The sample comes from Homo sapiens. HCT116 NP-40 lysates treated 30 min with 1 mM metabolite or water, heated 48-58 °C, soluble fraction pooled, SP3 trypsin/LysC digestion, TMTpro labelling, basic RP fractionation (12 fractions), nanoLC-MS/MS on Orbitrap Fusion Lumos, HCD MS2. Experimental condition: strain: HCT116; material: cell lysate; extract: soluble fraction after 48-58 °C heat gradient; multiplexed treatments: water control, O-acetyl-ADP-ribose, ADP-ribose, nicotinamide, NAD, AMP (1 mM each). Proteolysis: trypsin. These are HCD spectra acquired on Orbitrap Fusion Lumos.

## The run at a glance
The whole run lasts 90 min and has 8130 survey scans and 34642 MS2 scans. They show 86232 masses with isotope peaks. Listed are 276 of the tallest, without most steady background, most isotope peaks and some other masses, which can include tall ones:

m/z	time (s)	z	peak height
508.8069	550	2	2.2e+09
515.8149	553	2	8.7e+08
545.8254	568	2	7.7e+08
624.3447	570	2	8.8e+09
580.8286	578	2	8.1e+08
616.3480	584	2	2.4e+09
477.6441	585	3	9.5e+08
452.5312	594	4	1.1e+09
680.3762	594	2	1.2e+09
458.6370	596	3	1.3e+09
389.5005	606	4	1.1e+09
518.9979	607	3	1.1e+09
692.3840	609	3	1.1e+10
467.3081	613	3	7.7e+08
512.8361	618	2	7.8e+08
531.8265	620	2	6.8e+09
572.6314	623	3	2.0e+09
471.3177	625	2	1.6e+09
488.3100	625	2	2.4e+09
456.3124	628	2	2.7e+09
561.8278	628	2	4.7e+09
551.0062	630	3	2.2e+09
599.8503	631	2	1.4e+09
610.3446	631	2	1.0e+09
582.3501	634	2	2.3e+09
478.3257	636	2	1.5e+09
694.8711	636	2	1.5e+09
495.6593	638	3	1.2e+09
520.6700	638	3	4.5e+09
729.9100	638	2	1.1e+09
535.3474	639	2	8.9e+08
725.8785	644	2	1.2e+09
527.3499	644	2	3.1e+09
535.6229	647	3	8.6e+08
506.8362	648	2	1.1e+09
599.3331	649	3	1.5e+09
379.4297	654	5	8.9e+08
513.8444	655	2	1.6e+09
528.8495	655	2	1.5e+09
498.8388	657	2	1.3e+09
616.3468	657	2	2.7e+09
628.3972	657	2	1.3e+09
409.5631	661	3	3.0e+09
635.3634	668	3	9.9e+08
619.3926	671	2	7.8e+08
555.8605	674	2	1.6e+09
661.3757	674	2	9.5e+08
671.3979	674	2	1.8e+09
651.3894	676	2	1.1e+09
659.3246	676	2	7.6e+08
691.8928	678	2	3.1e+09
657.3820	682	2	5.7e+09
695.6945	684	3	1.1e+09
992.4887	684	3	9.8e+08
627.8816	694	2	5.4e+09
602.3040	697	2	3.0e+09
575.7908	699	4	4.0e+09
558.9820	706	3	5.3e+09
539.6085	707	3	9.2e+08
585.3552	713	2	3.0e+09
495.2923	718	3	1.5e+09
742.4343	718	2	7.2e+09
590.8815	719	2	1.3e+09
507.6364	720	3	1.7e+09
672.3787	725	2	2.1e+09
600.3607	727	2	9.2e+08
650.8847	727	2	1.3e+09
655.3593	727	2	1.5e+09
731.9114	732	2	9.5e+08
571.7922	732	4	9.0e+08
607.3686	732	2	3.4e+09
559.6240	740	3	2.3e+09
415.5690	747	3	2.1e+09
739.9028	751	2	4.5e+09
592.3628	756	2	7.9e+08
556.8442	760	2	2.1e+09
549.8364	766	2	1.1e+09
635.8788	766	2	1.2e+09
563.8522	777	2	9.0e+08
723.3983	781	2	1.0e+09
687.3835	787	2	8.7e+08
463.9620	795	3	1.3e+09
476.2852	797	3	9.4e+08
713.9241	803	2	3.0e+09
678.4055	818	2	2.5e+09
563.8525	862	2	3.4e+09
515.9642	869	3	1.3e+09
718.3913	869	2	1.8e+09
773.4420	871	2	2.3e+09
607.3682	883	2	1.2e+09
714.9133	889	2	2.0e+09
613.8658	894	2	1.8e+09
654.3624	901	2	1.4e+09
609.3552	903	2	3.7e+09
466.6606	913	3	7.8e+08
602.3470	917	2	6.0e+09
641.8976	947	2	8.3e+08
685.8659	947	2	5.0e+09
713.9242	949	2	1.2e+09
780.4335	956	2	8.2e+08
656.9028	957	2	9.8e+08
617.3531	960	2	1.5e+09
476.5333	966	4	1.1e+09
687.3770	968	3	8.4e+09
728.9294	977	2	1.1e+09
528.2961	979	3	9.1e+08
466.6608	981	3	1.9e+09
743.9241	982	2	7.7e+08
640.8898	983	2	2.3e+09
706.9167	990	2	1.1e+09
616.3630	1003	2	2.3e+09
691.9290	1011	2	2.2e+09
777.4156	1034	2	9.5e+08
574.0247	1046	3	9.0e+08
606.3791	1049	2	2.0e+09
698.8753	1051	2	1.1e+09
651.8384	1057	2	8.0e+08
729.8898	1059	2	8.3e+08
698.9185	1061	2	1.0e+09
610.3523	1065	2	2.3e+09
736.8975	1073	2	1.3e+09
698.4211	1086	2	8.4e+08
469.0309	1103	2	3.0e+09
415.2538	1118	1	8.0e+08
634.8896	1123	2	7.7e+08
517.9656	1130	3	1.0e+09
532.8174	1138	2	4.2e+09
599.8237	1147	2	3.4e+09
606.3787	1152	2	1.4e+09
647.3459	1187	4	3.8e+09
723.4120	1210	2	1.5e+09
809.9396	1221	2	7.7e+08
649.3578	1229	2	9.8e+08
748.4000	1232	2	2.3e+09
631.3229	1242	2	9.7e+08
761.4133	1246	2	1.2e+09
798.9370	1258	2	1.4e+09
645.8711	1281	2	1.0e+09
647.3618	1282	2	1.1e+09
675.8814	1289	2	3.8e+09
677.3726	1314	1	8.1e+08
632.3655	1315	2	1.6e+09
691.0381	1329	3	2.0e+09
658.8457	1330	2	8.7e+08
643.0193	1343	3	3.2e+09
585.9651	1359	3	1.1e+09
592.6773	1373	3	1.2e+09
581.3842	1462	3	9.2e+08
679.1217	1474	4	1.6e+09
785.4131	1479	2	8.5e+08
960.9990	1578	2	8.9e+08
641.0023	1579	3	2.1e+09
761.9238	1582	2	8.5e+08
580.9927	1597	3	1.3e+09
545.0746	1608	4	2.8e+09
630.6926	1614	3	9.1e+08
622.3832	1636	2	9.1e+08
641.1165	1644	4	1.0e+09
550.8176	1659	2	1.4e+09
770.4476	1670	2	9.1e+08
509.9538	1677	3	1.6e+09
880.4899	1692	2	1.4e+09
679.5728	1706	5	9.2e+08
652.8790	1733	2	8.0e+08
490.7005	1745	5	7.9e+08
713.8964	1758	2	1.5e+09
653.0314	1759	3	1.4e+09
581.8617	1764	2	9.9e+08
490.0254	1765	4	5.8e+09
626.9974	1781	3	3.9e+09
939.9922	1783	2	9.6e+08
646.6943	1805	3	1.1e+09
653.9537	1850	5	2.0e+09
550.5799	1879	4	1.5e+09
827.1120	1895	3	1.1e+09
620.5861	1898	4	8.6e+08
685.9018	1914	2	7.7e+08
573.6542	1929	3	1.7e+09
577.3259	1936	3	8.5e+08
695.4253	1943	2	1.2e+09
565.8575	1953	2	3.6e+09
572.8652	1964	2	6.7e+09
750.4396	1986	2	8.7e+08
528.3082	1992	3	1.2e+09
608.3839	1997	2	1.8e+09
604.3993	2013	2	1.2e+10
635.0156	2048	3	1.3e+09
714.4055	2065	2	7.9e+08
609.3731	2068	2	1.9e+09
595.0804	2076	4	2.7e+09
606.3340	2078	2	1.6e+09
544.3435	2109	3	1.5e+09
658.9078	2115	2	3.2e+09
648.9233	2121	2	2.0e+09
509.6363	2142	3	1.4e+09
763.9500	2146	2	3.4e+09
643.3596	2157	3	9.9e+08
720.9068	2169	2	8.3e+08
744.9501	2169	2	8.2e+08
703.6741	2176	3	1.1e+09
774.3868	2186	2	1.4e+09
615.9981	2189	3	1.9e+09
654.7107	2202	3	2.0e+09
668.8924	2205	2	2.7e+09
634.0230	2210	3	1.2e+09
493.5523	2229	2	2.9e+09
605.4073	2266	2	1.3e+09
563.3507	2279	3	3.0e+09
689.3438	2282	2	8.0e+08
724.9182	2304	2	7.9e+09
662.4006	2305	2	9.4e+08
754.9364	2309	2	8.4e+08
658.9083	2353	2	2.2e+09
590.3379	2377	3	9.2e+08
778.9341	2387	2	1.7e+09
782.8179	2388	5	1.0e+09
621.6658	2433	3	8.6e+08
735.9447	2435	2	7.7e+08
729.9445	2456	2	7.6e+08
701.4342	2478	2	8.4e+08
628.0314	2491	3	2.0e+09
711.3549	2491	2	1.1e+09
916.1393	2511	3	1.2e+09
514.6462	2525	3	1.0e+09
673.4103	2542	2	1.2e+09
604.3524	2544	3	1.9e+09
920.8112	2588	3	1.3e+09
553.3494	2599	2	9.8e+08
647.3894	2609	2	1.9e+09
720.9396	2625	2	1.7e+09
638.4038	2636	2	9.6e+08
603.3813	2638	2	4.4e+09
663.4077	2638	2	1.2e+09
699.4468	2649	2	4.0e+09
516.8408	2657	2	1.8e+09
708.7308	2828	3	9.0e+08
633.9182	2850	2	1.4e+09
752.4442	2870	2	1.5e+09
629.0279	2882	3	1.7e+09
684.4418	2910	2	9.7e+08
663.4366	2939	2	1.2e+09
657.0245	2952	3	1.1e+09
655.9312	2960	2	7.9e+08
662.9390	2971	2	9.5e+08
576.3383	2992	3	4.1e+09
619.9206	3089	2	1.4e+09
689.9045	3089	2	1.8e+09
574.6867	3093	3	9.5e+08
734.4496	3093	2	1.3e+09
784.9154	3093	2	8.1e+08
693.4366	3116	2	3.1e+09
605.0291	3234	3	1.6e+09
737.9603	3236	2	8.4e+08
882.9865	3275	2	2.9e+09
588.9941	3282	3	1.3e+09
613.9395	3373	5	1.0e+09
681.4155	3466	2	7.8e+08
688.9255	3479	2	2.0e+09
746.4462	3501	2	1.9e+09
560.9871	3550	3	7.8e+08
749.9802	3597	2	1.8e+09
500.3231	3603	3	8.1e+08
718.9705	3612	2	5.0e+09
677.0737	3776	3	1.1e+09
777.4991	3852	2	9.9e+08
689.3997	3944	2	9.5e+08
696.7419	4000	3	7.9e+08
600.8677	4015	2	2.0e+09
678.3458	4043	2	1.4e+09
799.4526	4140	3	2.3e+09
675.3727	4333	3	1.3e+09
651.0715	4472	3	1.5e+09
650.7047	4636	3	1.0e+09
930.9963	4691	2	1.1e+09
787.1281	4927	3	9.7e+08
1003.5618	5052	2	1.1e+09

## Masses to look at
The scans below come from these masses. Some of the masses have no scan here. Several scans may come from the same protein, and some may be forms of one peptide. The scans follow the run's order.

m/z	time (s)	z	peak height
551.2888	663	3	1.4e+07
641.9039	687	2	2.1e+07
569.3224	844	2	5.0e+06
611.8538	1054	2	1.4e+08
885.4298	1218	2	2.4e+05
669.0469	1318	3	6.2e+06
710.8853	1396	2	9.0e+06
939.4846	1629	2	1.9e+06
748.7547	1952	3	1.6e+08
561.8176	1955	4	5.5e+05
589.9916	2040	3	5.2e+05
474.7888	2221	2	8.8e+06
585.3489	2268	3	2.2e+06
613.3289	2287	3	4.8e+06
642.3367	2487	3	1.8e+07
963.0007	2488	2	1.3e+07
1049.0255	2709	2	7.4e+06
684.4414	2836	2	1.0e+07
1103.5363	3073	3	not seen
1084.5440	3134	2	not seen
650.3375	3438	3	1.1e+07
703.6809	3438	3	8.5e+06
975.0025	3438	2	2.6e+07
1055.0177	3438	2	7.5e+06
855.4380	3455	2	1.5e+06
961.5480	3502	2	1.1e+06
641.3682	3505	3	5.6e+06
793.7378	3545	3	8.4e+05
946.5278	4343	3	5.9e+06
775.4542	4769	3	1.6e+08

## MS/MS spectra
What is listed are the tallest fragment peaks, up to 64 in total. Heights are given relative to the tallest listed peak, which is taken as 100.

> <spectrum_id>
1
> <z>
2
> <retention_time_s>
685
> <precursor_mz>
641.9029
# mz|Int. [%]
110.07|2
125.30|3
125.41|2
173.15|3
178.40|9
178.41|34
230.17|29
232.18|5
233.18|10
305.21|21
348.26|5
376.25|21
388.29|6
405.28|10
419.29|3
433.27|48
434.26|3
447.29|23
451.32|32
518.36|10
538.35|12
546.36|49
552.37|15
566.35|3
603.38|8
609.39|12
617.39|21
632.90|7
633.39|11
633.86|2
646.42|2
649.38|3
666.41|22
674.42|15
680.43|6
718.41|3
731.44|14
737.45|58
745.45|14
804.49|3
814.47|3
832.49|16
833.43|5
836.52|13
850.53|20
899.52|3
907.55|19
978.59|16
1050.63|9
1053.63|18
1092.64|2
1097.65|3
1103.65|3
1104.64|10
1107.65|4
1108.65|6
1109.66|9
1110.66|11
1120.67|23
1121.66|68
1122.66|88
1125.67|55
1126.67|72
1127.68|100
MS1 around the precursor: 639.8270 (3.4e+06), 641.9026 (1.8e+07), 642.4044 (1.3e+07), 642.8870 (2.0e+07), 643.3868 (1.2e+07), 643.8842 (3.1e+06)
Putative IDs:
  [TMTpro]-AAVGAASK[TMTpro] (prob. 0.99)
Marked peaks: y5 (737.45), b3 (546.36), y1 (451.32), b2 (447.29), cleaved tag (305.21), b1 (376.25), y7 (907.55), b7 (832.49), b5 (674.42), b6 (745.45), y6 (836.52), y2 (538.35), y3 (609.39), parent-NH3^2 (633.39), a3 (518.36), b4 (603.38), parent-H2O^2 (632.90), y4 (680.43), a1 (348.26), a7 (804.49), a2 (419.29), b7-H2O (814.47), a5 (646.42)

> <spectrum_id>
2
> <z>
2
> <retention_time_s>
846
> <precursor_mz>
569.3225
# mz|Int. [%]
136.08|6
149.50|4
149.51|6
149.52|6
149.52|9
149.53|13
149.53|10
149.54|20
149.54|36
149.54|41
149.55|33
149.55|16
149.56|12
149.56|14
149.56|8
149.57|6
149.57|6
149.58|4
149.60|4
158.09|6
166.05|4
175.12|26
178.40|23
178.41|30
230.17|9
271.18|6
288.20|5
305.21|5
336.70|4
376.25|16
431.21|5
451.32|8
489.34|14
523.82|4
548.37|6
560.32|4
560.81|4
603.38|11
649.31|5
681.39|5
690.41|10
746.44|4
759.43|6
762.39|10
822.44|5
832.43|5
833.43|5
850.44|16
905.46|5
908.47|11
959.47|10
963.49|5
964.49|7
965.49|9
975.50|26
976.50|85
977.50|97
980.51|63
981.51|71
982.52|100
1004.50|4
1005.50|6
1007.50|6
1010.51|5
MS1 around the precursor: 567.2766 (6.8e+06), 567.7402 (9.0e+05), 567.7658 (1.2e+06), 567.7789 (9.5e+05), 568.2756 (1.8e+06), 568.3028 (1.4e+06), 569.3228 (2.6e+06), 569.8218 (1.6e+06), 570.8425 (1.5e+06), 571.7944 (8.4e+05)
Putative IDs:
  [TMTpro]-ALNSC[Carbamidomethyl]LR (prob. 0.85)
Marked peaks: y1 (175.12), b1 (376.25), b5 (850.44), b2 (489.34), b3 (603.38), b4 (690.41), y6 (762.39), y2-NH3 (271.18), y1-NH3 (158.09), cleaved tag (305.21), y5 (649.31), y3-NH3 (431.21), b5-H2O (832.43), y2 (288.20), a5 (822.44), parent-NH3^2 (560.81), parent-H2O^2 (560.32)

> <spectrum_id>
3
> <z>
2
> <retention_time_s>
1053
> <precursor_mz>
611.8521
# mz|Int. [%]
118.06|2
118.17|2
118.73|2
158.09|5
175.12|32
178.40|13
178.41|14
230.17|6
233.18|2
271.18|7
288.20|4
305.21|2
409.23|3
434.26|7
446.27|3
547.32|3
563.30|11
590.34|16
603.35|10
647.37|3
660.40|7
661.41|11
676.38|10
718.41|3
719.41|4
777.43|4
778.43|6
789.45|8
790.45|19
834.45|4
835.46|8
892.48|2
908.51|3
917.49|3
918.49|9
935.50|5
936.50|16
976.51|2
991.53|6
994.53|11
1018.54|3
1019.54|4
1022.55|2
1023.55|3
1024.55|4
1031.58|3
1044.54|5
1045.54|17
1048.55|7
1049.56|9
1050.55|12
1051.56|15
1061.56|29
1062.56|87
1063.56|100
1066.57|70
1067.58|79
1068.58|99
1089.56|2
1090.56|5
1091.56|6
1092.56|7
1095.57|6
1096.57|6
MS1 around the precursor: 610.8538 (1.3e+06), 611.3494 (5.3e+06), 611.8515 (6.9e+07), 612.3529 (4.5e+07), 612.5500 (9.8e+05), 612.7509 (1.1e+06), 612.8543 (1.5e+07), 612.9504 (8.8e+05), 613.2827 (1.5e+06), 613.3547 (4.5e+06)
Putative IDs:
  [TMTpro]-EEITGTLR (prob. 0.90)
Marked peaks: y1 (175.12), b2 (563.30), b3 (676.38), y7 (789.45), b1 (434.26), y6 (660.40), y2-NH3 (271.18), b6 (935.50), y1-NH3 (158.09), b5 (834.45), y2 (288.20), b4 (777.43), b6-H2O (917.49), y4 (446.27), y5 (547.32), cleaved tag (305.21)

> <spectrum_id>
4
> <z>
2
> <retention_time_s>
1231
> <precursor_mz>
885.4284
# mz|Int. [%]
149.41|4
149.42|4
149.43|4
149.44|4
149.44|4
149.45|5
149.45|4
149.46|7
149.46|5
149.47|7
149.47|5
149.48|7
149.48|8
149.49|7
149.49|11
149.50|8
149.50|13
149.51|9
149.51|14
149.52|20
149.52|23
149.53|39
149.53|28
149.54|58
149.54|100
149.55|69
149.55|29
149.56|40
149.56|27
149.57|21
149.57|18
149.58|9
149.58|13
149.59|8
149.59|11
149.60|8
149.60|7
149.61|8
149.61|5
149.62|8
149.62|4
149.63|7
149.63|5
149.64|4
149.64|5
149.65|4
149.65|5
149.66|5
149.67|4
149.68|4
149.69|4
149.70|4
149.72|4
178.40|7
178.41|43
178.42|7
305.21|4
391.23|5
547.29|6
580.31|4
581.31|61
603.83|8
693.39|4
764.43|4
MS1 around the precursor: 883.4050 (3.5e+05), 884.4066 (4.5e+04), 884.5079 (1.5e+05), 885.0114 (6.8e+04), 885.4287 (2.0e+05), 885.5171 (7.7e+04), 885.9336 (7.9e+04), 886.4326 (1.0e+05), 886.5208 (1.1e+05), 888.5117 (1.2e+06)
Putative IDs:
  [TMTpro]-M[Oxidation]VAAATNNLC[Carbamidomethyl]EAAN (prob. 0.45)
Marked peaks: b5 (764.43), b4 (693.39), cleaved tag (305.21)

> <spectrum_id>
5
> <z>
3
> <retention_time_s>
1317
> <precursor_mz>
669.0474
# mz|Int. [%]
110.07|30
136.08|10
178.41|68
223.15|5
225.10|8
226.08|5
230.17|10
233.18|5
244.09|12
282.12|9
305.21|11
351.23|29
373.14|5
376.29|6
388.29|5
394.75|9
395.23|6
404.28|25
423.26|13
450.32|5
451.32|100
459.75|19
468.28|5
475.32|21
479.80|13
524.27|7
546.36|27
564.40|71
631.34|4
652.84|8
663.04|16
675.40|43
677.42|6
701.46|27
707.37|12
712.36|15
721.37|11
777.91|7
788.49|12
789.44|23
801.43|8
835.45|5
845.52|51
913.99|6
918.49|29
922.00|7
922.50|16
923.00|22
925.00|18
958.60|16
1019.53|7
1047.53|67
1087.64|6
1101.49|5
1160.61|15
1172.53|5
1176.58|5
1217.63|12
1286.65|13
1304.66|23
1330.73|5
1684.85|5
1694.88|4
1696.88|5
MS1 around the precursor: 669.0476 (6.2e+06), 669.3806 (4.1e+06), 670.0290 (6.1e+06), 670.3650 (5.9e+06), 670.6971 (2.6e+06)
Putative IDs:
  [TMTpro]-VAAENEEIGSHIK[TMTpro] (prob. 0.99)
Marked peaks: y1 (451.32), y2 (564.40), b7 (1047.53), y5 (845.52), b4 (675.40), Imm-H (110.07), y3^2 (351.23), b6 (918.49), b3 (546.36), y3 (701.46), b1 (404.28), b5 (789.44), b10 (1304.66), b2 (475.32), parent-H2O^3 (663.04), y6 (958.60), b8 (1160.61), b11-H2O^2 (712.36), b10-H2O (1286.65), y5^2 (423.26), y6^2 (479.80), y4 (788.49), EN internal (244.09), b9 (1217.63), b11^2 (721.37), cleaved tag (305.21), y4^2 (394.75), GSH internal (282.12), y12^2 (801.43), SH internal (225.10), a7 (1019.53), b12^2 (777.91), a1 (376.29), y7 (1087.64), EN-H2O internal (226.08), ENE internal (373.14), y9 (1330.73)

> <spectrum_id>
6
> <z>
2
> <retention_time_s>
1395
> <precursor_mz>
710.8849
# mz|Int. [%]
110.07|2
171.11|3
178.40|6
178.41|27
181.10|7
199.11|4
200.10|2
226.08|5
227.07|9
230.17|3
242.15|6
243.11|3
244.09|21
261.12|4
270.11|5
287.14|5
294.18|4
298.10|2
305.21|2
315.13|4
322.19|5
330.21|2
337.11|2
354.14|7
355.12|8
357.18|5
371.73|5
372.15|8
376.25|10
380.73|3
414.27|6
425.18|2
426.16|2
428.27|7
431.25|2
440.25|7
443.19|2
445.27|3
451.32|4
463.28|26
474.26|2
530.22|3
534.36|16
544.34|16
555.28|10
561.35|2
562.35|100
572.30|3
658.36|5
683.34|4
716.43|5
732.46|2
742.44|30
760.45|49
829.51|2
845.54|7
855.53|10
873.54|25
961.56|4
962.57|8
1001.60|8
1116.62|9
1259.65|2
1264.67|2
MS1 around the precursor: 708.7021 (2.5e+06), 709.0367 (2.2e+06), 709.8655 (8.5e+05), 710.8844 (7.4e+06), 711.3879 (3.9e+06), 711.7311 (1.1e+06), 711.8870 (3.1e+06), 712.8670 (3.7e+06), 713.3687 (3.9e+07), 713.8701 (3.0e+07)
Putative IDs:
  [TMTpro]-ASVPTIQDQAS (prob. 0.99)
Marked peaks: b3 (562.35), b5 (760.45), b5-H2O (742.44), b2 (463.28), b6 (873.54), QD internal (244.09), b3-H2O (544.34), a3 (534.36), b6-H2O (855.53), PTIQD internal (555.28), b1 (376.25), b8 (1116.62), b7 (1001.60), QDQ internal (372.15), PTIQ internal (440.25), a6 (845.54), PT-H2O internal (181.10), IQ internal (242.15), IQD internal (357.18), y3-H2O (287.14), PT internal (199.11), DQA internal (315.13), PTIQDQ internal (683.34), b2-H2O (445.27), PT-CO internal (171.11), y5-H2O (530.22), QDQA internal (443.19), cleaved tag (305.21), a5 (732.46), QA internal (200.10)

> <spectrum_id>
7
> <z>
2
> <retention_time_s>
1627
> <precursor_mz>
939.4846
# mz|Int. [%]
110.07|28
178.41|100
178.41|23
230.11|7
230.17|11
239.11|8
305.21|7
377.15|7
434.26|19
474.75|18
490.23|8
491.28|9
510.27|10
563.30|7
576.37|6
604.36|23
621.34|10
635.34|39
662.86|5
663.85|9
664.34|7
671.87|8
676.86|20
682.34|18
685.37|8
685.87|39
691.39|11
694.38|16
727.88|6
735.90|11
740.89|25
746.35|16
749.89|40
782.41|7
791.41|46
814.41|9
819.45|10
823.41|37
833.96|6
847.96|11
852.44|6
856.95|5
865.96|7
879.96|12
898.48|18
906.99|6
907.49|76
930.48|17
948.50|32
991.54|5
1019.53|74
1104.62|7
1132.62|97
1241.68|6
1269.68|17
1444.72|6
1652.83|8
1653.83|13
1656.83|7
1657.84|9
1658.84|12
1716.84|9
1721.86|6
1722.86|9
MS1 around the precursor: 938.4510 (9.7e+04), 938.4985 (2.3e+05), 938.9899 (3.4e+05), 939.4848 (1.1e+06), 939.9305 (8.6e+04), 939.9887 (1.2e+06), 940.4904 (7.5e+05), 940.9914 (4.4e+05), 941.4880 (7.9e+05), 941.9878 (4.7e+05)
Putative IDs:
  [TMTpro]-EGISQEALHTQM[Oxidation]LT (prob. 0.99)
Marked peaks: b8 (1132.62), parent-CH4SO^2 (907.49), b7 (1019.53), b11^2 (749.89), b9^2 (635.34), b10^2 (685.87), b12^2 (823.41), b6 (948.50), Imm-H (110.07), b11-H2O^2 (740.89), b3 (604.36), b10-H2O^2 (676.86), b1 (434.26), y8 (930.48), b9 (1269.68), y6 (746.35), b13^2 (879.96), b4 (691.39), b5 (819.45), b2 (491.28), b12-H2O^2 (814.41), HT internal (239.11), y4-H2O (490.23), a8 (1104.62), TQM[Oxidation] internal (377.15), TQ internal (230.11), cleaved tag (305.21), a9 (1241.68), a3 (576.37), y13 (1444.72), a7 (991.54)

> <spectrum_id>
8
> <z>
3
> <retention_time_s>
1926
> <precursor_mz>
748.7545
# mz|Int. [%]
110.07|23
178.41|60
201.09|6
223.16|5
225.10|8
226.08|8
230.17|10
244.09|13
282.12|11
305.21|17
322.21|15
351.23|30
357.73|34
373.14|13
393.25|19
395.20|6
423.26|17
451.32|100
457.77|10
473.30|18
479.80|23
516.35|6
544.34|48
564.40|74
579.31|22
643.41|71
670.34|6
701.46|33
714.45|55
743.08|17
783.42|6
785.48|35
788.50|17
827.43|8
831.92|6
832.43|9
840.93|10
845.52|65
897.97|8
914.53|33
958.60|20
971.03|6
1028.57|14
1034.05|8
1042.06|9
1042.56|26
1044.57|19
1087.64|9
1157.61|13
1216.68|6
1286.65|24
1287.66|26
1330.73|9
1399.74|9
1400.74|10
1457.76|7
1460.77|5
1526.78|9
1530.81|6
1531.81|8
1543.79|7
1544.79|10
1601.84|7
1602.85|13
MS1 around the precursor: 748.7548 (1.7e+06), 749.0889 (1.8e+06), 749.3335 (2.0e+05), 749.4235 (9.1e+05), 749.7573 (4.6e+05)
Against scan 5, the neutral mass is about 239.12 Da heavier. Shared peaks include scan 5's y3^2, y4, y5, y5^2, y6, y6^2, y7 and y9. Moved by the same mass: that scan's b1 to 643.41 (b4 here), b2 to 714.45 (b5 here), b3 to 785.48 (b6 here), b4 to 914.53 (b7 here), b5 to 1028.57 (b8 here).
Putative IDs:
  [TMTpro]-PAAVAAENEEIGSHIK[TMTpro] (prob. 0.99)
Marked peaks: y1 (451.32), y2 (564.40), b4 (643.41), y5 (845.52), b5 (714.45), b3 (544.34), b6 (785.48), y3 (701.46), b7 (914.53), y3^2 (351.23), b10 isotope (1287.66), b10 (1286.65), y6^2 (479.80), Imm-H (110.07), y6 (958.60), b2 (473.30), y4 (788.50), y5^2 (423.26), parent-NH3^3 (743.08), cleaved tag (305.21), b8 (1028.57), EN internal (244.09), b9 (1157.61), ENE internal (373.14), y12 isotope (1602.85), GSH internal (282.12), b14^2 (840.93), b13 isotope (1544.79), b11 isotope (1400.74), y7 (1087.64), b11 (1399.74), y9 (1330.73), b14-H2O^2 isotope (832.43), SH internal (225.10), EN-H2O internal (226.08), y11 isotope (1531.81), y12 (1601.84), b13 (1543.79), b14-H2O^2 (831.92), a3 (516.35), IGSH internal (395.20), y11 (1530.81), AE internal (201.09), y8 (1216.68)

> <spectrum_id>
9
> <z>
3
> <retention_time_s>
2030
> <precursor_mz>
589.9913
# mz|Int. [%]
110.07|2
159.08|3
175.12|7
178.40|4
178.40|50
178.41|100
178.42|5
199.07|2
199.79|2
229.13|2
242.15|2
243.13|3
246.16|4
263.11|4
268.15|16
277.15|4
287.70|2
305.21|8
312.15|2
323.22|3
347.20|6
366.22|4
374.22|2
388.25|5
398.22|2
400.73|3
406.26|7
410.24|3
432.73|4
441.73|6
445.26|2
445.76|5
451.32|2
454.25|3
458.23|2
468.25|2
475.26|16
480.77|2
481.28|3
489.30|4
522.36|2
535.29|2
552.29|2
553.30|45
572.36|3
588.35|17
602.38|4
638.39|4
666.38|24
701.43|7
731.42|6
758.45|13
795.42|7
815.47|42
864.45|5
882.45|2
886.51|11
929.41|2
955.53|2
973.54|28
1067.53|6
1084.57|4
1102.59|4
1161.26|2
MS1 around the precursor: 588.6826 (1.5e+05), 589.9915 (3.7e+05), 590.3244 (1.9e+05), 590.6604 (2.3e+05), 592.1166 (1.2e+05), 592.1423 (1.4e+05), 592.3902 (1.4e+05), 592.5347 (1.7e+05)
Putative IDs:
  [TMTpro]-TM[Oxidation]LESAGGLIQTAR (prob. 0.99)
Marked peaks: b2 (553.30), y8 (815.47), y10 (973.54), b3 (666.38), y5 (588.35), y4 (475.26), y7 (758.45), y9 (886.51), cleaved tag (305.21), y1 (175.12), b1 (406.26), y6 (701.43), b4 (795.42), b8 (1067.53), b4-CH4SO (731.42), y3 (347.20), b5-H2O (864.45), b2-CH4SO (489.30), y2 (246.16), b3-CH4SO (602.38), a3 (638.39), y11 (1102.59), y11-H2O (1084.57), LE internal (243.13), SA internal (159.08), y10-H2O (955.53), b5 (882.45), y2-NH3 (229.13), IQ internal (242.15), b2-H2O (535.29), y4-NH3 (458.23)

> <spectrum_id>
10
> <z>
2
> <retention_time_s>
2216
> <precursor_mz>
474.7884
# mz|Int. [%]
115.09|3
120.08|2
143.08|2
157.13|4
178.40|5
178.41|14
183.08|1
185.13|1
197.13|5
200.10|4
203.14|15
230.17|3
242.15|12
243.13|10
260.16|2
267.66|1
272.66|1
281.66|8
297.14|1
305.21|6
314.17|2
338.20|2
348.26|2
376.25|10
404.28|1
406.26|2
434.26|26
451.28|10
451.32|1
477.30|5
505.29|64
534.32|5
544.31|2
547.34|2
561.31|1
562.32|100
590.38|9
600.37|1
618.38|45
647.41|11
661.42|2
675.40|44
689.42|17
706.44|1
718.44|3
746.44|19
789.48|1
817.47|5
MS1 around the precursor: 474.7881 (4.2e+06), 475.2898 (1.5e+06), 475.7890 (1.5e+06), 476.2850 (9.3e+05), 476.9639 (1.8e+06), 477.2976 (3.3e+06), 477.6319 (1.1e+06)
Putative IDs: not identified

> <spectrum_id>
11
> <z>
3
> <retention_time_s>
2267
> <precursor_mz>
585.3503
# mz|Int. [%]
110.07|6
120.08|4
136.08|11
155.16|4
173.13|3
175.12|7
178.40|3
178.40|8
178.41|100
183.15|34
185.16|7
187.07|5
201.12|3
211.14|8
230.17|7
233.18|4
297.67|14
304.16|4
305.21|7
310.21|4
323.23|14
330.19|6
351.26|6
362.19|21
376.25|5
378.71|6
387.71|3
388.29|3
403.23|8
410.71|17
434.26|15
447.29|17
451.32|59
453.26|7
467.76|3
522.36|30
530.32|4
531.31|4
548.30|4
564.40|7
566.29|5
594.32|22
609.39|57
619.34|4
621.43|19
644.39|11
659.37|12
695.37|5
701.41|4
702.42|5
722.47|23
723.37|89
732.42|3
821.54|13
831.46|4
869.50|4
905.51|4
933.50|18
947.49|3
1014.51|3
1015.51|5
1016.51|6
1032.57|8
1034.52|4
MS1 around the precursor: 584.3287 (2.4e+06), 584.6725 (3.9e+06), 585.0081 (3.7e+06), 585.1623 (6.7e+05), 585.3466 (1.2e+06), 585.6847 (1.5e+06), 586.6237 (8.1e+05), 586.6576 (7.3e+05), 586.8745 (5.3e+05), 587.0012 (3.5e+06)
Putative IDs:
  [TMTpro]-AAM[Oxidation]EPIVISAK[TMTpro] (prob. 0.99)
Marked peaks: b4 (723.37), y1 (451.32), y3 (609.39), PI-CO internal (183.15), y2 (522.36), y4 (722.47), b3 (594.32), b6 (933.50), b2 (447.29), y5 (821.54), b4-CH4SO (659.37), PI internal (211.14), b7 (1032.57), cleaved tag (305.21), b1 (376.25), a4 (695.37), b3-CH4SO (530.32), b6-CH4SO (869.50), a6 (905.51), PIV internal (310.21), IS internal (201.12), IS-CO internal (173.13)

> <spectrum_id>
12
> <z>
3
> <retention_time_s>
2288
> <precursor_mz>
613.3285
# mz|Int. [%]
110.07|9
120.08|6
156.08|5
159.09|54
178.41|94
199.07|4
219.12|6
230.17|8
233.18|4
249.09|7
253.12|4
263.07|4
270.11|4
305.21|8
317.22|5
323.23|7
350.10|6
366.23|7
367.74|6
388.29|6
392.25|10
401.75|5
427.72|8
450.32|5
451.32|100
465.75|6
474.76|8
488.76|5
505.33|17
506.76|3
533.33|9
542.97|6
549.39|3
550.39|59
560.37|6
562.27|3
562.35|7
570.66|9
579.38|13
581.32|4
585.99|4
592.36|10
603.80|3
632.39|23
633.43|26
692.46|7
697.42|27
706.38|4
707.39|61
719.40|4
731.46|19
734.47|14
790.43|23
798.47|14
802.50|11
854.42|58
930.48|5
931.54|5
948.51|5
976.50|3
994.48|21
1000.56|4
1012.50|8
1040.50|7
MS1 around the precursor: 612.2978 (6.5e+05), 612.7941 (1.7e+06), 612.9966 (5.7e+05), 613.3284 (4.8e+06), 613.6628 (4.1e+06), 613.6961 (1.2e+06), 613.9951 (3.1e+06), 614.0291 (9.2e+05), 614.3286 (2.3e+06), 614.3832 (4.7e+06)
Putative IDs:
  [TMTpro]-SISDM[Oxidation]WTM[Oxidation]VK[TMTpro] (prob. 0.99)
Marked peaks: y1 (451.32), b4 (707.39), y2 (550.39), b5 (854.42), Imm-W (159.09), y3 (697.42), y3-CH4SO (633.43), b5-CH4SO (790.43), b2 (505.33), y4 (798.47), y4-CH4SO (734.47), b3 (592.36), b1 (392.25), cleaved tag (305.21), TM[Oxidation] internal (249.09), b6 (1040.50), SDM[Oxidation] internal (350.10), DM[Oxidation] internal (263.07), b6-CH4SO (976.50)
Probably mixed in: [TMTpro]-EVVVAESELQK[TMTpro] [z=3] - b2 (533.33), y2 (579.38), b3 (632.39), y3 (692.46), b4 (731.46), b5 (802.50), b6 (931.54)

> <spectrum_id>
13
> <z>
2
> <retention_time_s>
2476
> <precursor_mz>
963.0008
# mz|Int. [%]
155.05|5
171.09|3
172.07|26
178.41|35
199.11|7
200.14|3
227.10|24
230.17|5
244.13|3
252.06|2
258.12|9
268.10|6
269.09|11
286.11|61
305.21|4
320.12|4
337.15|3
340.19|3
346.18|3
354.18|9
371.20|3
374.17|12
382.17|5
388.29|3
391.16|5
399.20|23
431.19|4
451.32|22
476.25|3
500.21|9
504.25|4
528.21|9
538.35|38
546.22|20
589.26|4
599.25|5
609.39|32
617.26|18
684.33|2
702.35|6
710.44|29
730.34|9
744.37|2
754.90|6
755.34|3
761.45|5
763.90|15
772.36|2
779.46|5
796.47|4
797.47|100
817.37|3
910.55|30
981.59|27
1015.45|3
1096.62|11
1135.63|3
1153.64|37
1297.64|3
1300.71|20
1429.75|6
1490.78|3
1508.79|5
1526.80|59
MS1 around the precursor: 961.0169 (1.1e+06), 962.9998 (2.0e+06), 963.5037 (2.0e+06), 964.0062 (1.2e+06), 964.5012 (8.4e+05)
Putative IDs:
  NGNLPEFGDAISTASK[TMTpro] (prob. 0.99)
Marked peaks: y5 (797.47), b3 (286.11), y12 (1526.80), y2 (538.35), y9 (1153.64), y3 (609.39), y6 (910.55), y4 (710.44), y7 (981.59), b2 (172.07), PE internal (227.10), b4 (399.20), y1 (451.32), PEFGD internal (546.22), y10 (1300.71), PEFGDA internal (617.26), y12^2 (763.90), PEF internal (374.17), y8 (1096.62), b3-NH3 (269.09), a3 (258.12), PE-CO internal (199.11), y12-H2O^2 (754.90), b3-H2O (268.10), y11 (1429.75), y12-H2O (1508.79), b2-NH3 (155.05), y5-H2O (779.46), FGDA internal (391.16), b4-NH3 (382.17), cleaved tag (305.21), PEFG internal (431.19), FGD internal (320.12), a4 (371.20), b10 (1015.45), y9-H2O (1135.63), b7-NH3 (755.34), LPE internal (340.19), b7 (772.36), a7 (744.37)

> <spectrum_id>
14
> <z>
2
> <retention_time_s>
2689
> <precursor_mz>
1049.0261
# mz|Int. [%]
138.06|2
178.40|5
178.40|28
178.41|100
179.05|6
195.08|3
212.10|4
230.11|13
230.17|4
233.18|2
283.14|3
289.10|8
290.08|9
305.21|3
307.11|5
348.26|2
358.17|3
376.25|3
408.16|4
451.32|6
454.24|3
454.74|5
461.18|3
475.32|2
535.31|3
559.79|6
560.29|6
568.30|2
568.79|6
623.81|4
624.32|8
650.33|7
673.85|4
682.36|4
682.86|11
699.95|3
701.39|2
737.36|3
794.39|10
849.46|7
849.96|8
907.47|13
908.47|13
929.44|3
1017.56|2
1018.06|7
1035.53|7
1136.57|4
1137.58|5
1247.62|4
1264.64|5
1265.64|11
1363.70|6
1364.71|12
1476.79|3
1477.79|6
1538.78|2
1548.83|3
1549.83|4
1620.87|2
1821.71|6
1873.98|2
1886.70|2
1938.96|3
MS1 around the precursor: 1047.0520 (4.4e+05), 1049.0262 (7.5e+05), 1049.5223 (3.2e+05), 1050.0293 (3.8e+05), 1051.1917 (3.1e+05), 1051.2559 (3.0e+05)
Putative IDs:
  [TMTpro]-TEDSGLQTQVIAAATQC[Carbamidomethyl] (prob. 0.99)
Marked peaks: b6 isotope (908.47), b6 (907.47), b5 (794.39), y2-NH3 (290.08), y2-H2O (289.10), b7 (1035.53), b3 (650.33), y1 (179.05), b10 (1363.70), b9 (1264.64), y2 (307.11), y3 (408.16), b8 (1136.57), y4-H2O (461.18), b2 (535.31), cleaved tag (305.21), b4 (737.36), b11 (1476.79), QTQ internal (358.17)

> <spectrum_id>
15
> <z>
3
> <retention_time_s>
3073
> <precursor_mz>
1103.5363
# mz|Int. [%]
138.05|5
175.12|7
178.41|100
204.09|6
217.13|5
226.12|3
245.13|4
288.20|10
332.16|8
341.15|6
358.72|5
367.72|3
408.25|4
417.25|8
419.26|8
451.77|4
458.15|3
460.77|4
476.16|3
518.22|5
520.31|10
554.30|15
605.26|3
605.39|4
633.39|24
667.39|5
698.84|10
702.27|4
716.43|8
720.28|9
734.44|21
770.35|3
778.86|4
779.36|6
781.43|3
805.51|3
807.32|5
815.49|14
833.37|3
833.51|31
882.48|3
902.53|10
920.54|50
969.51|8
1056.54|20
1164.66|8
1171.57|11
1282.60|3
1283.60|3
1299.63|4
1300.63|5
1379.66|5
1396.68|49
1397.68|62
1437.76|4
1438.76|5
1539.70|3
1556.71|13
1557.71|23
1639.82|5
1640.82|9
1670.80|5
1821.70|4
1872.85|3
Putative IDs:
  [TMTpro]-NTITVSPFSGESDIC[Carbamidomethyl]PQDSSTNIHELR (prob. 0.99)
Marked peaks: y12 isotope (1397.68), b6 (920.54), y12 (1396.68), b5 (833.51), b3 (633.39), y13 isotope (1557.71), b4 (734.44), y9 (1056.54), y4 (554.30), b5-H2O (815.49), y13 (1556.71), y10 (1171.57), b6-H2O (902.53), y12^2 (698.84), b2 (520.31), y2 (288.20), b13 isotope (1640.82), b4-H2O (716.43), y3 (417.25), b8 (1164.66), b1 (419.26), y8 (969.51), SPF internal (332.16), y1 (175.12), PQD internal (341.15), y13^2 isotope (779.36), y12-NH3 (1379.66), PFSGE internal (518.22), y5 (667.39), b13 (1639.82), y11 isotope (1300.63), b11 isotope (1438.76), PF-CO internal (217.13), a3 (605.39), y11 (1299.63), PF internal (245.13), b11 (1437.76), y13^2 (778.86), PFSGES internal (605.26), y6 (781.43), PQ internal (226.12), y13-NH3 (1539.70), y11-NH3 isotope (1283.60), y7 (882.48), y13-NH3^2 (770.35), a5 (805.51), y11-NH3 (1282.60)

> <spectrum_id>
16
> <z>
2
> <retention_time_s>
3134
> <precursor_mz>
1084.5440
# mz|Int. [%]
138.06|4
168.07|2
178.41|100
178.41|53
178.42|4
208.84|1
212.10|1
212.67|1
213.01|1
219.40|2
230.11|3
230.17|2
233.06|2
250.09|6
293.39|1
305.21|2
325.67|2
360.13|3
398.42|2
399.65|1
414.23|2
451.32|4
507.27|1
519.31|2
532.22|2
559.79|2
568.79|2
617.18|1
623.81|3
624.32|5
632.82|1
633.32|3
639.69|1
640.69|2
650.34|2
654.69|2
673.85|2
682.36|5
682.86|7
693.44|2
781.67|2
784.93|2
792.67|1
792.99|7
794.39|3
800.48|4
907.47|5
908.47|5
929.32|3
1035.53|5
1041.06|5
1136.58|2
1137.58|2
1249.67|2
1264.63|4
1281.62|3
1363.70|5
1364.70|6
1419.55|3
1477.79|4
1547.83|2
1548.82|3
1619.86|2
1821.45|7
Relative to scan 14, the neutral mass is about 71.04 Da heavier. The peaks in common include that scan's b3, b5, b6, b7, b8, b9 and b10. Shifted by that mass: that scan's b11 to 1547.83 (b12 here), y1 to 250.09 (y2 here).
Putative IDs:
  [TMTpro]-TEDSGLQTQVIAAATQC[Carbamidomethyl]A (prob. 0.90)
Marked peaks: b10 isotope (1364.70), y2 (250.09), b7 (1035.53), b10 (1363.70), b6 (907.47), b9 (1264.63), b5 (794.39), y3-H2O (360.13), b8 isotope (1137.58), b3 (650.34), b8 (1136.58), y5-H2O (532.22), cleaved tag (305.21), b12 (1547.83)

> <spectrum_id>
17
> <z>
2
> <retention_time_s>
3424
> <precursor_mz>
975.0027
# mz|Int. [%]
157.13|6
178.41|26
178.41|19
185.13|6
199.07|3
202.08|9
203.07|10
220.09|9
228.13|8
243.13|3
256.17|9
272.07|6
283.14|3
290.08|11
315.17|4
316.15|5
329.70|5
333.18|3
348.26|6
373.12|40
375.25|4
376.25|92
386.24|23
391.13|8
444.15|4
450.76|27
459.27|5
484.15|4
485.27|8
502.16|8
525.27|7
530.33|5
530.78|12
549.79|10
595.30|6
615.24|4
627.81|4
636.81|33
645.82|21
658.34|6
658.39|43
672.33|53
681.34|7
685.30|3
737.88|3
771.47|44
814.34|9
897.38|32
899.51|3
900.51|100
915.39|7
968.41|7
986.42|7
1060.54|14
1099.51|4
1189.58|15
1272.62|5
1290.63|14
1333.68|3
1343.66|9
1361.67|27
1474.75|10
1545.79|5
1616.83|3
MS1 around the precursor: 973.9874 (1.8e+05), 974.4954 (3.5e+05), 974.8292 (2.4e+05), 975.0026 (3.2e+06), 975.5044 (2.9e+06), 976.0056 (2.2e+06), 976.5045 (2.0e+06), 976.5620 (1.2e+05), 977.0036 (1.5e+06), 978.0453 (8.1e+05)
Putative IDs:
  [TMTpro]-APGQLEC[Carbamidomethyl]ETAIAALNS (prob. 0.99)
Marked peaks: b6 (900.51), b1 (376.25), b5 (771.47), b4 (658.39), C[Carbamidomethyl]ET-H2O internal (373.12), b10 (1361.67), b8 (1189.58), b7 (1060.54), b9 (1290.63), EC[Carbamidomethyl] internal (290.08), y2-NH3 (203.07), b11 (1474.75), y2-H2O (202.08), AIA internal (256.17), y2 (220.09), b10-H2O (1343.66), C[Carbamidomethyl]ET internal (391.13), LN internal (228.13), PGQLE internal (525.27), AI internal (185.13), AI-CO internal (157.13), a1 (348.26), EC[Carbamidomethyl]-H2O internal (272.07), b12 (1545.79), y3-NH3 (316.15), b3 (530.33), b9-H2O (1272.62), y3-H2O (315.17), PGQLEC[Carbamidomethyl] internal (685.30), y3 (333.18), a10 (1333.68), PGQ internal (283.14), LE internal (243.13), b13 (1616.83)

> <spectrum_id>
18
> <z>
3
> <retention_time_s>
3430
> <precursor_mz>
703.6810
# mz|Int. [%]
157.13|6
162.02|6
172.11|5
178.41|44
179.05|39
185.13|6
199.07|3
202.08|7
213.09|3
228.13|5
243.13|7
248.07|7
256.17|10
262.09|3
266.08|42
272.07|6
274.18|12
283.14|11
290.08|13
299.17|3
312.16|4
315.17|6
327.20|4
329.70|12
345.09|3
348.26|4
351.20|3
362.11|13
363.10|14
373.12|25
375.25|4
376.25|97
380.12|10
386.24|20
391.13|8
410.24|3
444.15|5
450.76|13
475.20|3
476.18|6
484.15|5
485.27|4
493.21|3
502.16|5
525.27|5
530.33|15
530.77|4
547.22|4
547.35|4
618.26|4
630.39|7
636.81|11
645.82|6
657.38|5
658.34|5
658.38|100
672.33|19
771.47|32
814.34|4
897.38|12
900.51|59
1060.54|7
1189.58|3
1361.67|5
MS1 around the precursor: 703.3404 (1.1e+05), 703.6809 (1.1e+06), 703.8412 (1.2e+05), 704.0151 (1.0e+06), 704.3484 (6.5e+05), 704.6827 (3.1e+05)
Relative to scan 17, this peptide measures about 160.03 Da heavier. The two peak together, so the shorter may have broken off the longer in the ion source. Recurring here: scan 17's b1, b3, b4, b5, b6, b7, b8 and b10. Shifted by that mass: scan 17's y2 to 380.12 (y3 here), y3 to 493.21 (y4 here).
Putative IDs:
  [TMTpro]-APGQLEC[Carbamidomethyl]ETAIAALNSC[Carbamidomethyl] (prob. 0.99)
Marked peaks: b4 (658.38), b1 (376.25), b6 (900.51), y2 (266.08), y1 (179.05), b5 (771.47), C[Carbamidomethyl]ET-H2O internal (373.12), b3 (530.33), y3-NH3 (363.10), y3-H2O (362.11), EC[Carbamidomethyl] internal (290.08), PGQ internal (283.14), AIA internal (256.17), y3 (380.12), C[Carbamidomethyl]ET internal (391.13), NS internal (202.08), y2-H2O (248.07), b7 (1060.54), a4 (630.39), LE internal (243.13), y4-NH3 (476.18), LNS internal (315.17), AI internal (185.13), AI-CO internal (157.13), EC[Carbamidomethyl]-H2O internal (272.07), PGQLE internal (525.27), b10 (1361.67), LN internal (228.13), y5-NH3 (547.22), a1 (348.26), AIAA internal (327.20), y6-NH3 (618.26), b8 (1189.58), EC[Carbamidomethyl]-CO internal (262.09), GQL internal (299.17), y4 (493.21), y4-H2O (475.20)

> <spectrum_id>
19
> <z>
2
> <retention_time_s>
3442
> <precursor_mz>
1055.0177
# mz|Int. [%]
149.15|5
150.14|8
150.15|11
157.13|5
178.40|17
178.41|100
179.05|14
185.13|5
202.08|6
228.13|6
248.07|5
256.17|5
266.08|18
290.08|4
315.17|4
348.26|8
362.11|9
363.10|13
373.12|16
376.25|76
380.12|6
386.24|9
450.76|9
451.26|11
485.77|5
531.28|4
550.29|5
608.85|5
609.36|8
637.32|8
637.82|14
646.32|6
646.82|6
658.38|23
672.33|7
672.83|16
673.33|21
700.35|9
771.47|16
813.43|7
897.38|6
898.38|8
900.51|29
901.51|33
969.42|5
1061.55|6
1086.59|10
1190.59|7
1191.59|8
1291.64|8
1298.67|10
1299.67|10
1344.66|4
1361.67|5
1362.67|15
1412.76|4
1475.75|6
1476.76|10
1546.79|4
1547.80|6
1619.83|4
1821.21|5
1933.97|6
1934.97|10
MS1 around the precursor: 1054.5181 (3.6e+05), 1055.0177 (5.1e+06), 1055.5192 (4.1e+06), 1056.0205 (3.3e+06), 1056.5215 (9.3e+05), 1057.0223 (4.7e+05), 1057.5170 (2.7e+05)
The same neutral mass as scan 18, in a different charge state and at about the same time. The peaks in common include scan 18's b1, b4, b5, b6, b10, y1, y2 and y3.
Putative IDs:
  [TMTpro]-APGQLEC[Carbamidomethyl]ETAIAALNSC[Carbamidomethyl] (prob. 0.99)
Marked peaks: b1 (376.25), b6 isotope (901.51), b6 (900.51), b4 (658.38), y2 (266.08), b5 (771.47), y1 (179.05), y3-NH3 (363.10), y3-H2O (362.11), a1 (348.26), y3 (380.12), y2-H2O (248.07), b10 (1361.67), AIA internal (256.17), LNS internal (315.17)

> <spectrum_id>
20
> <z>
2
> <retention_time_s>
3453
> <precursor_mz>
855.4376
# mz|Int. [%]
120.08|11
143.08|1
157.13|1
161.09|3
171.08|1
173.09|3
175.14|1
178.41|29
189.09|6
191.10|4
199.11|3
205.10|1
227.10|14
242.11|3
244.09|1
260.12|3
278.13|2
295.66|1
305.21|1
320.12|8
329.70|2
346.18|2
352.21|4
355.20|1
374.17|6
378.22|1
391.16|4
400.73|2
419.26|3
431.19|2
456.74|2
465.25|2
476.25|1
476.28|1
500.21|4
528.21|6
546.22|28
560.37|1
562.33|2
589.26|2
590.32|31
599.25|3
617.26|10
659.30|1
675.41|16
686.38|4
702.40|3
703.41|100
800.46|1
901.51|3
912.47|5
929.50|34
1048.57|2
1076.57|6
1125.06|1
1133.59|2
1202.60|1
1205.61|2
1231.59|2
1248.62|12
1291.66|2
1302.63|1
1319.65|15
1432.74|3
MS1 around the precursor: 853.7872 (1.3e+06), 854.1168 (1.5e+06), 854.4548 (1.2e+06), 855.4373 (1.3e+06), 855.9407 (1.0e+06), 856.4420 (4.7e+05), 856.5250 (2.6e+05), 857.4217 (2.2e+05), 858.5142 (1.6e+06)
Putative IDs:
  [TMTpro]-NGNLPEFGDAISTA (prob. 0.99)
Marked peaks: b4 (703.41), b6 (929.50), b3 (590.32), PEFGD internal (546.22), a4 (675.41), b10 (1319.65), PE internal (227.10), b9 (1248.62), Imm-F (120.08), PEFGDA internal (617.26), FGD internal (320.12), b7 (1076.57), ST internal (189.09), PEF internal (374.17), b6-NH3 (912.47), y2 (191.10), FGDA internal (391.16), b4-NH3 (686.38), PE-CO internal (199.11), y3-H2O (260.12), b1 (419.26), a6 (901.51), y2-H2O (173.09), b11 (1432.74), ST-CO internal (161.09), a3 (562.33), b8 (1133.59), y3 (278.13), b9-NH3 (1231.59), PEFG internal (431.19), a7 (1048.57), a10 (1291.66), b2 (476.28), ST-H2O internal (171.08), GDA internal (244.09), b10-NH3 (1302.63), cleaved tag (305.21), FG internal (205.10), b5 (800.46)

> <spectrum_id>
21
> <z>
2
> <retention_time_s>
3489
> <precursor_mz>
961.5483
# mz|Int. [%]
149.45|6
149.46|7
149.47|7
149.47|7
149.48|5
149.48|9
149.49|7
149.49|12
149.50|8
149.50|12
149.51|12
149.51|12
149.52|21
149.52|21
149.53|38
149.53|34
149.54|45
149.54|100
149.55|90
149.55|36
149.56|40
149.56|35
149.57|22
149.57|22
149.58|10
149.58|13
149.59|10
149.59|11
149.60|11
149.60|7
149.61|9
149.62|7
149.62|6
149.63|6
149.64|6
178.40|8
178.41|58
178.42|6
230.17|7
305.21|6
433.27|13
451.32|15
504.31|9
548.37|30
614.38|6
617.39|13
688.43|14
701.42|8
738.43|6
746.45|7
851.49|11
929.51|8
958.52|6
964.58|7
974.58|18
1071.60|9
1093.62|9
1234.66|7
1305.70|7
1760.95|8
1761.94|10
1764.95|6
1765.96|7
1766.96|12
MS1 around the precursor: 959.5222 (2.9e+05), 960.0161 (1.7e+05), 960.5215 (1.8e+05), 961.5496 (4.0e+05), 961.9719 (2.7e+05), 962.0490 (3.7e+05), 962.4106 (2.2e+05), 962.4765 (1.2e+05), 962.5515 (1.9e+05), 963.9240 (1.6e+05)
Putative IDs:
  [TMTpro]-QALAYLEQSYK[TMTpro] (prob. 0.90)
Marked peaks: y1 (451.32), b4 (688.43), b3 (617.39), b1 (433.27), b5 (851.49), b7 (1093.62), b2 (504.31), y6 (1071.60), y3 (701.42), b6 (964.58), y8 (1305.70), y7 (1234.66), y5 (958.52), y2 (614.38), cleaved tag (305.21)

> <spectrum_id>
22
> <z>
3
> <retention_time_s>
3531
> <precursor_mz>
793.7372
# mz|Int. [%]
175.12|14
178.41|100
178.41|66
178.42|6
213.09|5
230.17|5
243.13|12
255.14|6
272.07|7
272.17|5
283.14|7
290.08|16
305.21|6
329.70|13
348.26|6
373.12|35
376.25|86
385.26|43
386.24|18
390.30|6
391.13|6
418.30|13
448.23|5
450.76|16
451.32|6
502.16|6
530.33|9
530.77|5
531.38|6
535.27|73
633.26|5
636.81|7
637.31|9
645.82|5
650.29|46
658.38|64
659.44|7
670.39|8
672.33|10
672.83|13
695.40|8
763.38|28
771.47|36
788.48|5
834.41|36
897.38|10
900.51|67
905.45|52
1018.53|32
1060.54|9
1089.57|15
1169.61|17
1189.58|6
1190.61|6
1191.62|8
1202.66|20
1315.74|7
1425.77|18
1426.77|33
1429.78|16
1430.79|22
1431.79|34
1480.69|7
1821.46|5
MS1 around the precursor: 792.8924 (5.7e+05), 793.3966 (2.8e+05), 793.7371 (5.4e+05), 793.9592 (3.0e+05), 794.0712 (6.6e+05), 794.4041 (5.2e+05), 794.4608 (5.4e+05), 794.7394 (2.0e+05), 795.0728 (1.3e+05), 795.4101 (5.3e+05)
Relative to scan 18, this peptide measures about 270.17 Da heavier. Recurring here: that scan's b1, b3, b4, b5, b6, b7 and b8. Shifted by that mass: scan 18's y3 to 650.29 (y5 here), y4 to 763.38 (y6 here).
Putative IDs:
  [TMTpro]-APGQLEC[Carbamidomethyl]ETAIAALN[Deamidated]SC[Carbamidomethyl]LR (prob. 0.99)
Marked peaks: b1 (376.25), y4 (535.27), b6 (900.51), b4 (658.38), y8 (905.45), y5 (650.29), y7 (834.41), b5 (771.47), C[Carbamidomethyl]ET-H2O internal (373.12), y9 (1018.53), y6 (763.38), EC[Carbamidomethyl] internal (290.08), y10 (1089.57), y1 (175.12), LE internal (243.13), b7 (1060.54), b3 (530.33), y11 isotope (1191.62), PGQ internal (283.14), EC[Carbamidomethyl]-H2O internal (272.07), C[Carbamidomethyl]ET internal (391.13), y11 (1190.61), b8 (1189.58), a1 (348.26), cleaved tag (305.21), y5-NH3 (633.26), y3 (448.23)

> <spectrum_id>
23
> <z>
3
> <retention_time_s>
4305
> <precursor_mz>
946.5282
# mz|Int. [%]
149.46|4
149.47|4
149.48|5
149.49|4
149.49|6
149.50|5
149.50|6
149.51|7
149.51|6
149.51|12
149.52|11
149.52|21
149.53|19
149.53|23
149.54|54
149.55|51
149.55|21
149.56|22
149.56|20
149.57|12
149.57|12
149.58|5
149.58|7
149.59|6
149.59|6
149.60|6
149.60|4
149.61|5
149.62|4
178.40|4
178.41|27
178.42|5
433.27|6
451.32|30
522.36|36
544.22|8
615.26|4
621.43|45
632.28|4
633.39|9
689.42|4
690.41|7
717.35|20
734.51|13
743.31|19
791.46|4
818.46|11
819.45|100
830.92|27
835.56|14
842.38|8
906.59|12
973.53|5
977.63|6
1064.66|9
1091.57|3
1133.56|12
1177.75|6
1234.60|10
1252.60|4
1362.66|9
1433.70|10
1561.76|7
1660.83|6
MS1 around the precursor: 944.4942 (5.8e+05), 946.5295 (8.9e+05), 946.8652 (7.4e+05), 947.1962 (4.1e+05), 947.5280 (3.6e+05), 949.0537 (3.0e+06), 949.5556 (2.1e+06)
Putative IDs:
  [TMTpro]-QSLGEPGC[Carbamidomethyl]TQAQVLSAATIVAK[TMTpro] (prob. 0.99)
Marked peaks: b5 (819.45), y3 (621.43), y2 (522.36), y1 (451.32), y5 (835.56), y4 (734.51), y6 (906.59), b8 (1133.56), b11 (1433.70), b9 (1234.60), y8 (1064.66), b3 (633.39), b10 (1362.66), PGC[Carbamidomethyl]TQ internal (544.22), b4 (690.41), b12 (1561.76), b1 (433.27), b13 (1660.83), y7 (977.63), y9 (1177.75), b7 (973.53), PGC[Carbamidomethyl]TQA internal (615.26), a5 (791.46)

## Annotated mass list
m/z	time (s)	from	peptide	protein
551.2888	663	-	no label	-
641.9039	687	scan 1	[TMTpro]-AAVGAASK[TMTpro]	TLN1
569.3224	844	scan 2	[TMTpro]-ALNSC[Carbamidomethyl]LR	TLN1
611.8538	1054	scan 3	[TMTpro]-EEITGTLR	TLN1
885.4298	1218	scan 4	[TMTpro]-M[Oxidation]VAAATNNLC[Carbamidomethyl]EAAN (only a guess)	TLN1, if the peptide is right
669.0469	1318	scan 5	[TMTpro]-VAAENEEIGSHIK[TMTpro]	TLN1
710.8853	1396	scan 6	[TMTpro]-ASVPTIQDQAS	TLN1
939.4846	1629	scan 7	[TMTpro]-EGISQEALHTQM[Oxidation]LT	TLN1
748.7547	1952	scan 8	[TMTpro]-PAAVAAENEEIGSHIK[TMTpro]	TLN1
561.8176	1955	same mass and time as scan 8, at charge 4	[TMTpro]-PAAVAAENEEIGSHIK[TMTpro]	TLN1
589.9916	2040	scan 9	[TMTpro]-TM[Oxidation]LESAGGLIQTAR	TLN1
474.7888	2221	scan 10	no label	-
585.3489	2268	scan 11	[TMTpro]-AAM[Oxidation]EPIVISAK[TMTpro]	TLN1
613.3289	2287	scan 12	[TMTpro]-SISDM[Oxidation]WTM[Oxidation]VK[TMTpro]	NUP93
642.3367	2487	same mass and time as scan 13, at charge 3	NGNLPEFGDAISTASK[TMTpro]	TLN1
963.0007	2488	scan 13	NGNLPEFGDAISTASK[TMTpro]	TLN1
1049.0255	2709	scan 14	[TMTpro]-TEDSGLQTQVIAAATQC[Carbamidomethyl]	TLN1
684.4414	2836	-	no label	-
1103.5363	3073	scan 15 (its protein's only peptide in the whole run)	[TMTpro]-NTITVSPFSGESDIC[Carbamidomethyl]PQDSSTNIHELR	PNPLA2 (rests on one peptide)
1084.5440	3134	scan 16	[TMTpro]-TEDSGLQTQVIAAATQC[Carbamidomethyl]A	TLN1
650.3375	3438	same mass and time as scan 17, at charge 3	[TMTpro]-APGQLEC[Carbamidomethyl]ETAIAALNS	TLN1
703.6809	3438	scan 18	[TMTpro]-APGQLEC[Carbamidomethyl]ETAIAALNSC[Carbamidomethyl]	TLN1
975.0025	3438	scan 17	[TMTpro]-APGQLEC[Carbamidomethyl]ETAIAALNS	TLN1
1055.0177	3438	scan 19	[TMTpro]-APGQLEC[Carbamidomethyl]ETAIAALNSC[Carbamidomethyl]	TLN1
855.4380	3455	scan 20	[TMTpro]-NGNLPEFGDAISTA	TLN1
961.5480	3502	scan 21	[TMTpro]-QALAYLEQSYK[TMTpro]	NUP93
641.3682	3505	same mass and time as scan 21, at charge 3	[TMTpro]-QALAYLEQSYK[TMTpro]	NUP93
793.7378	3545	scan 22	[TMTpro]-APGQLEC[Carbamidomethyl]ETAIAALN[Deamidated]SC[Carbamidomethyl]LR	TLN1
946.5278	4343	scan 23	[TMTpro]-QSLGEPGC[Carbamidomethyl]TQAQVLSAATIVAK[TMTpro]	TLN1
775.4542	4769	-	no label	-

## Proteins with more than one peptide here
- Scans 1, 2, 3, 5, 6, 7, 8, 9, 11, 13, 14, 16, 17, 18, 19, 20, 22 and 23: 17 peptides of Talin-1 (TLN1, Q9Y490). These scans cover residues 139-146, 693-710, 1006-1016, 1416-1431, 1479-1500, 1594-1618, 1655-1673, 1691-1704, 1744-1751 and 1902-1917 of its 2541 residues. Scan 4 may belong here too.
- Scans 12 and 21: 2 peptides of Nuclear pore complex protein Nup93 (NUP93, Q8N1F7). These scans cover residues 219-228 and 257-267 of its 819 residues.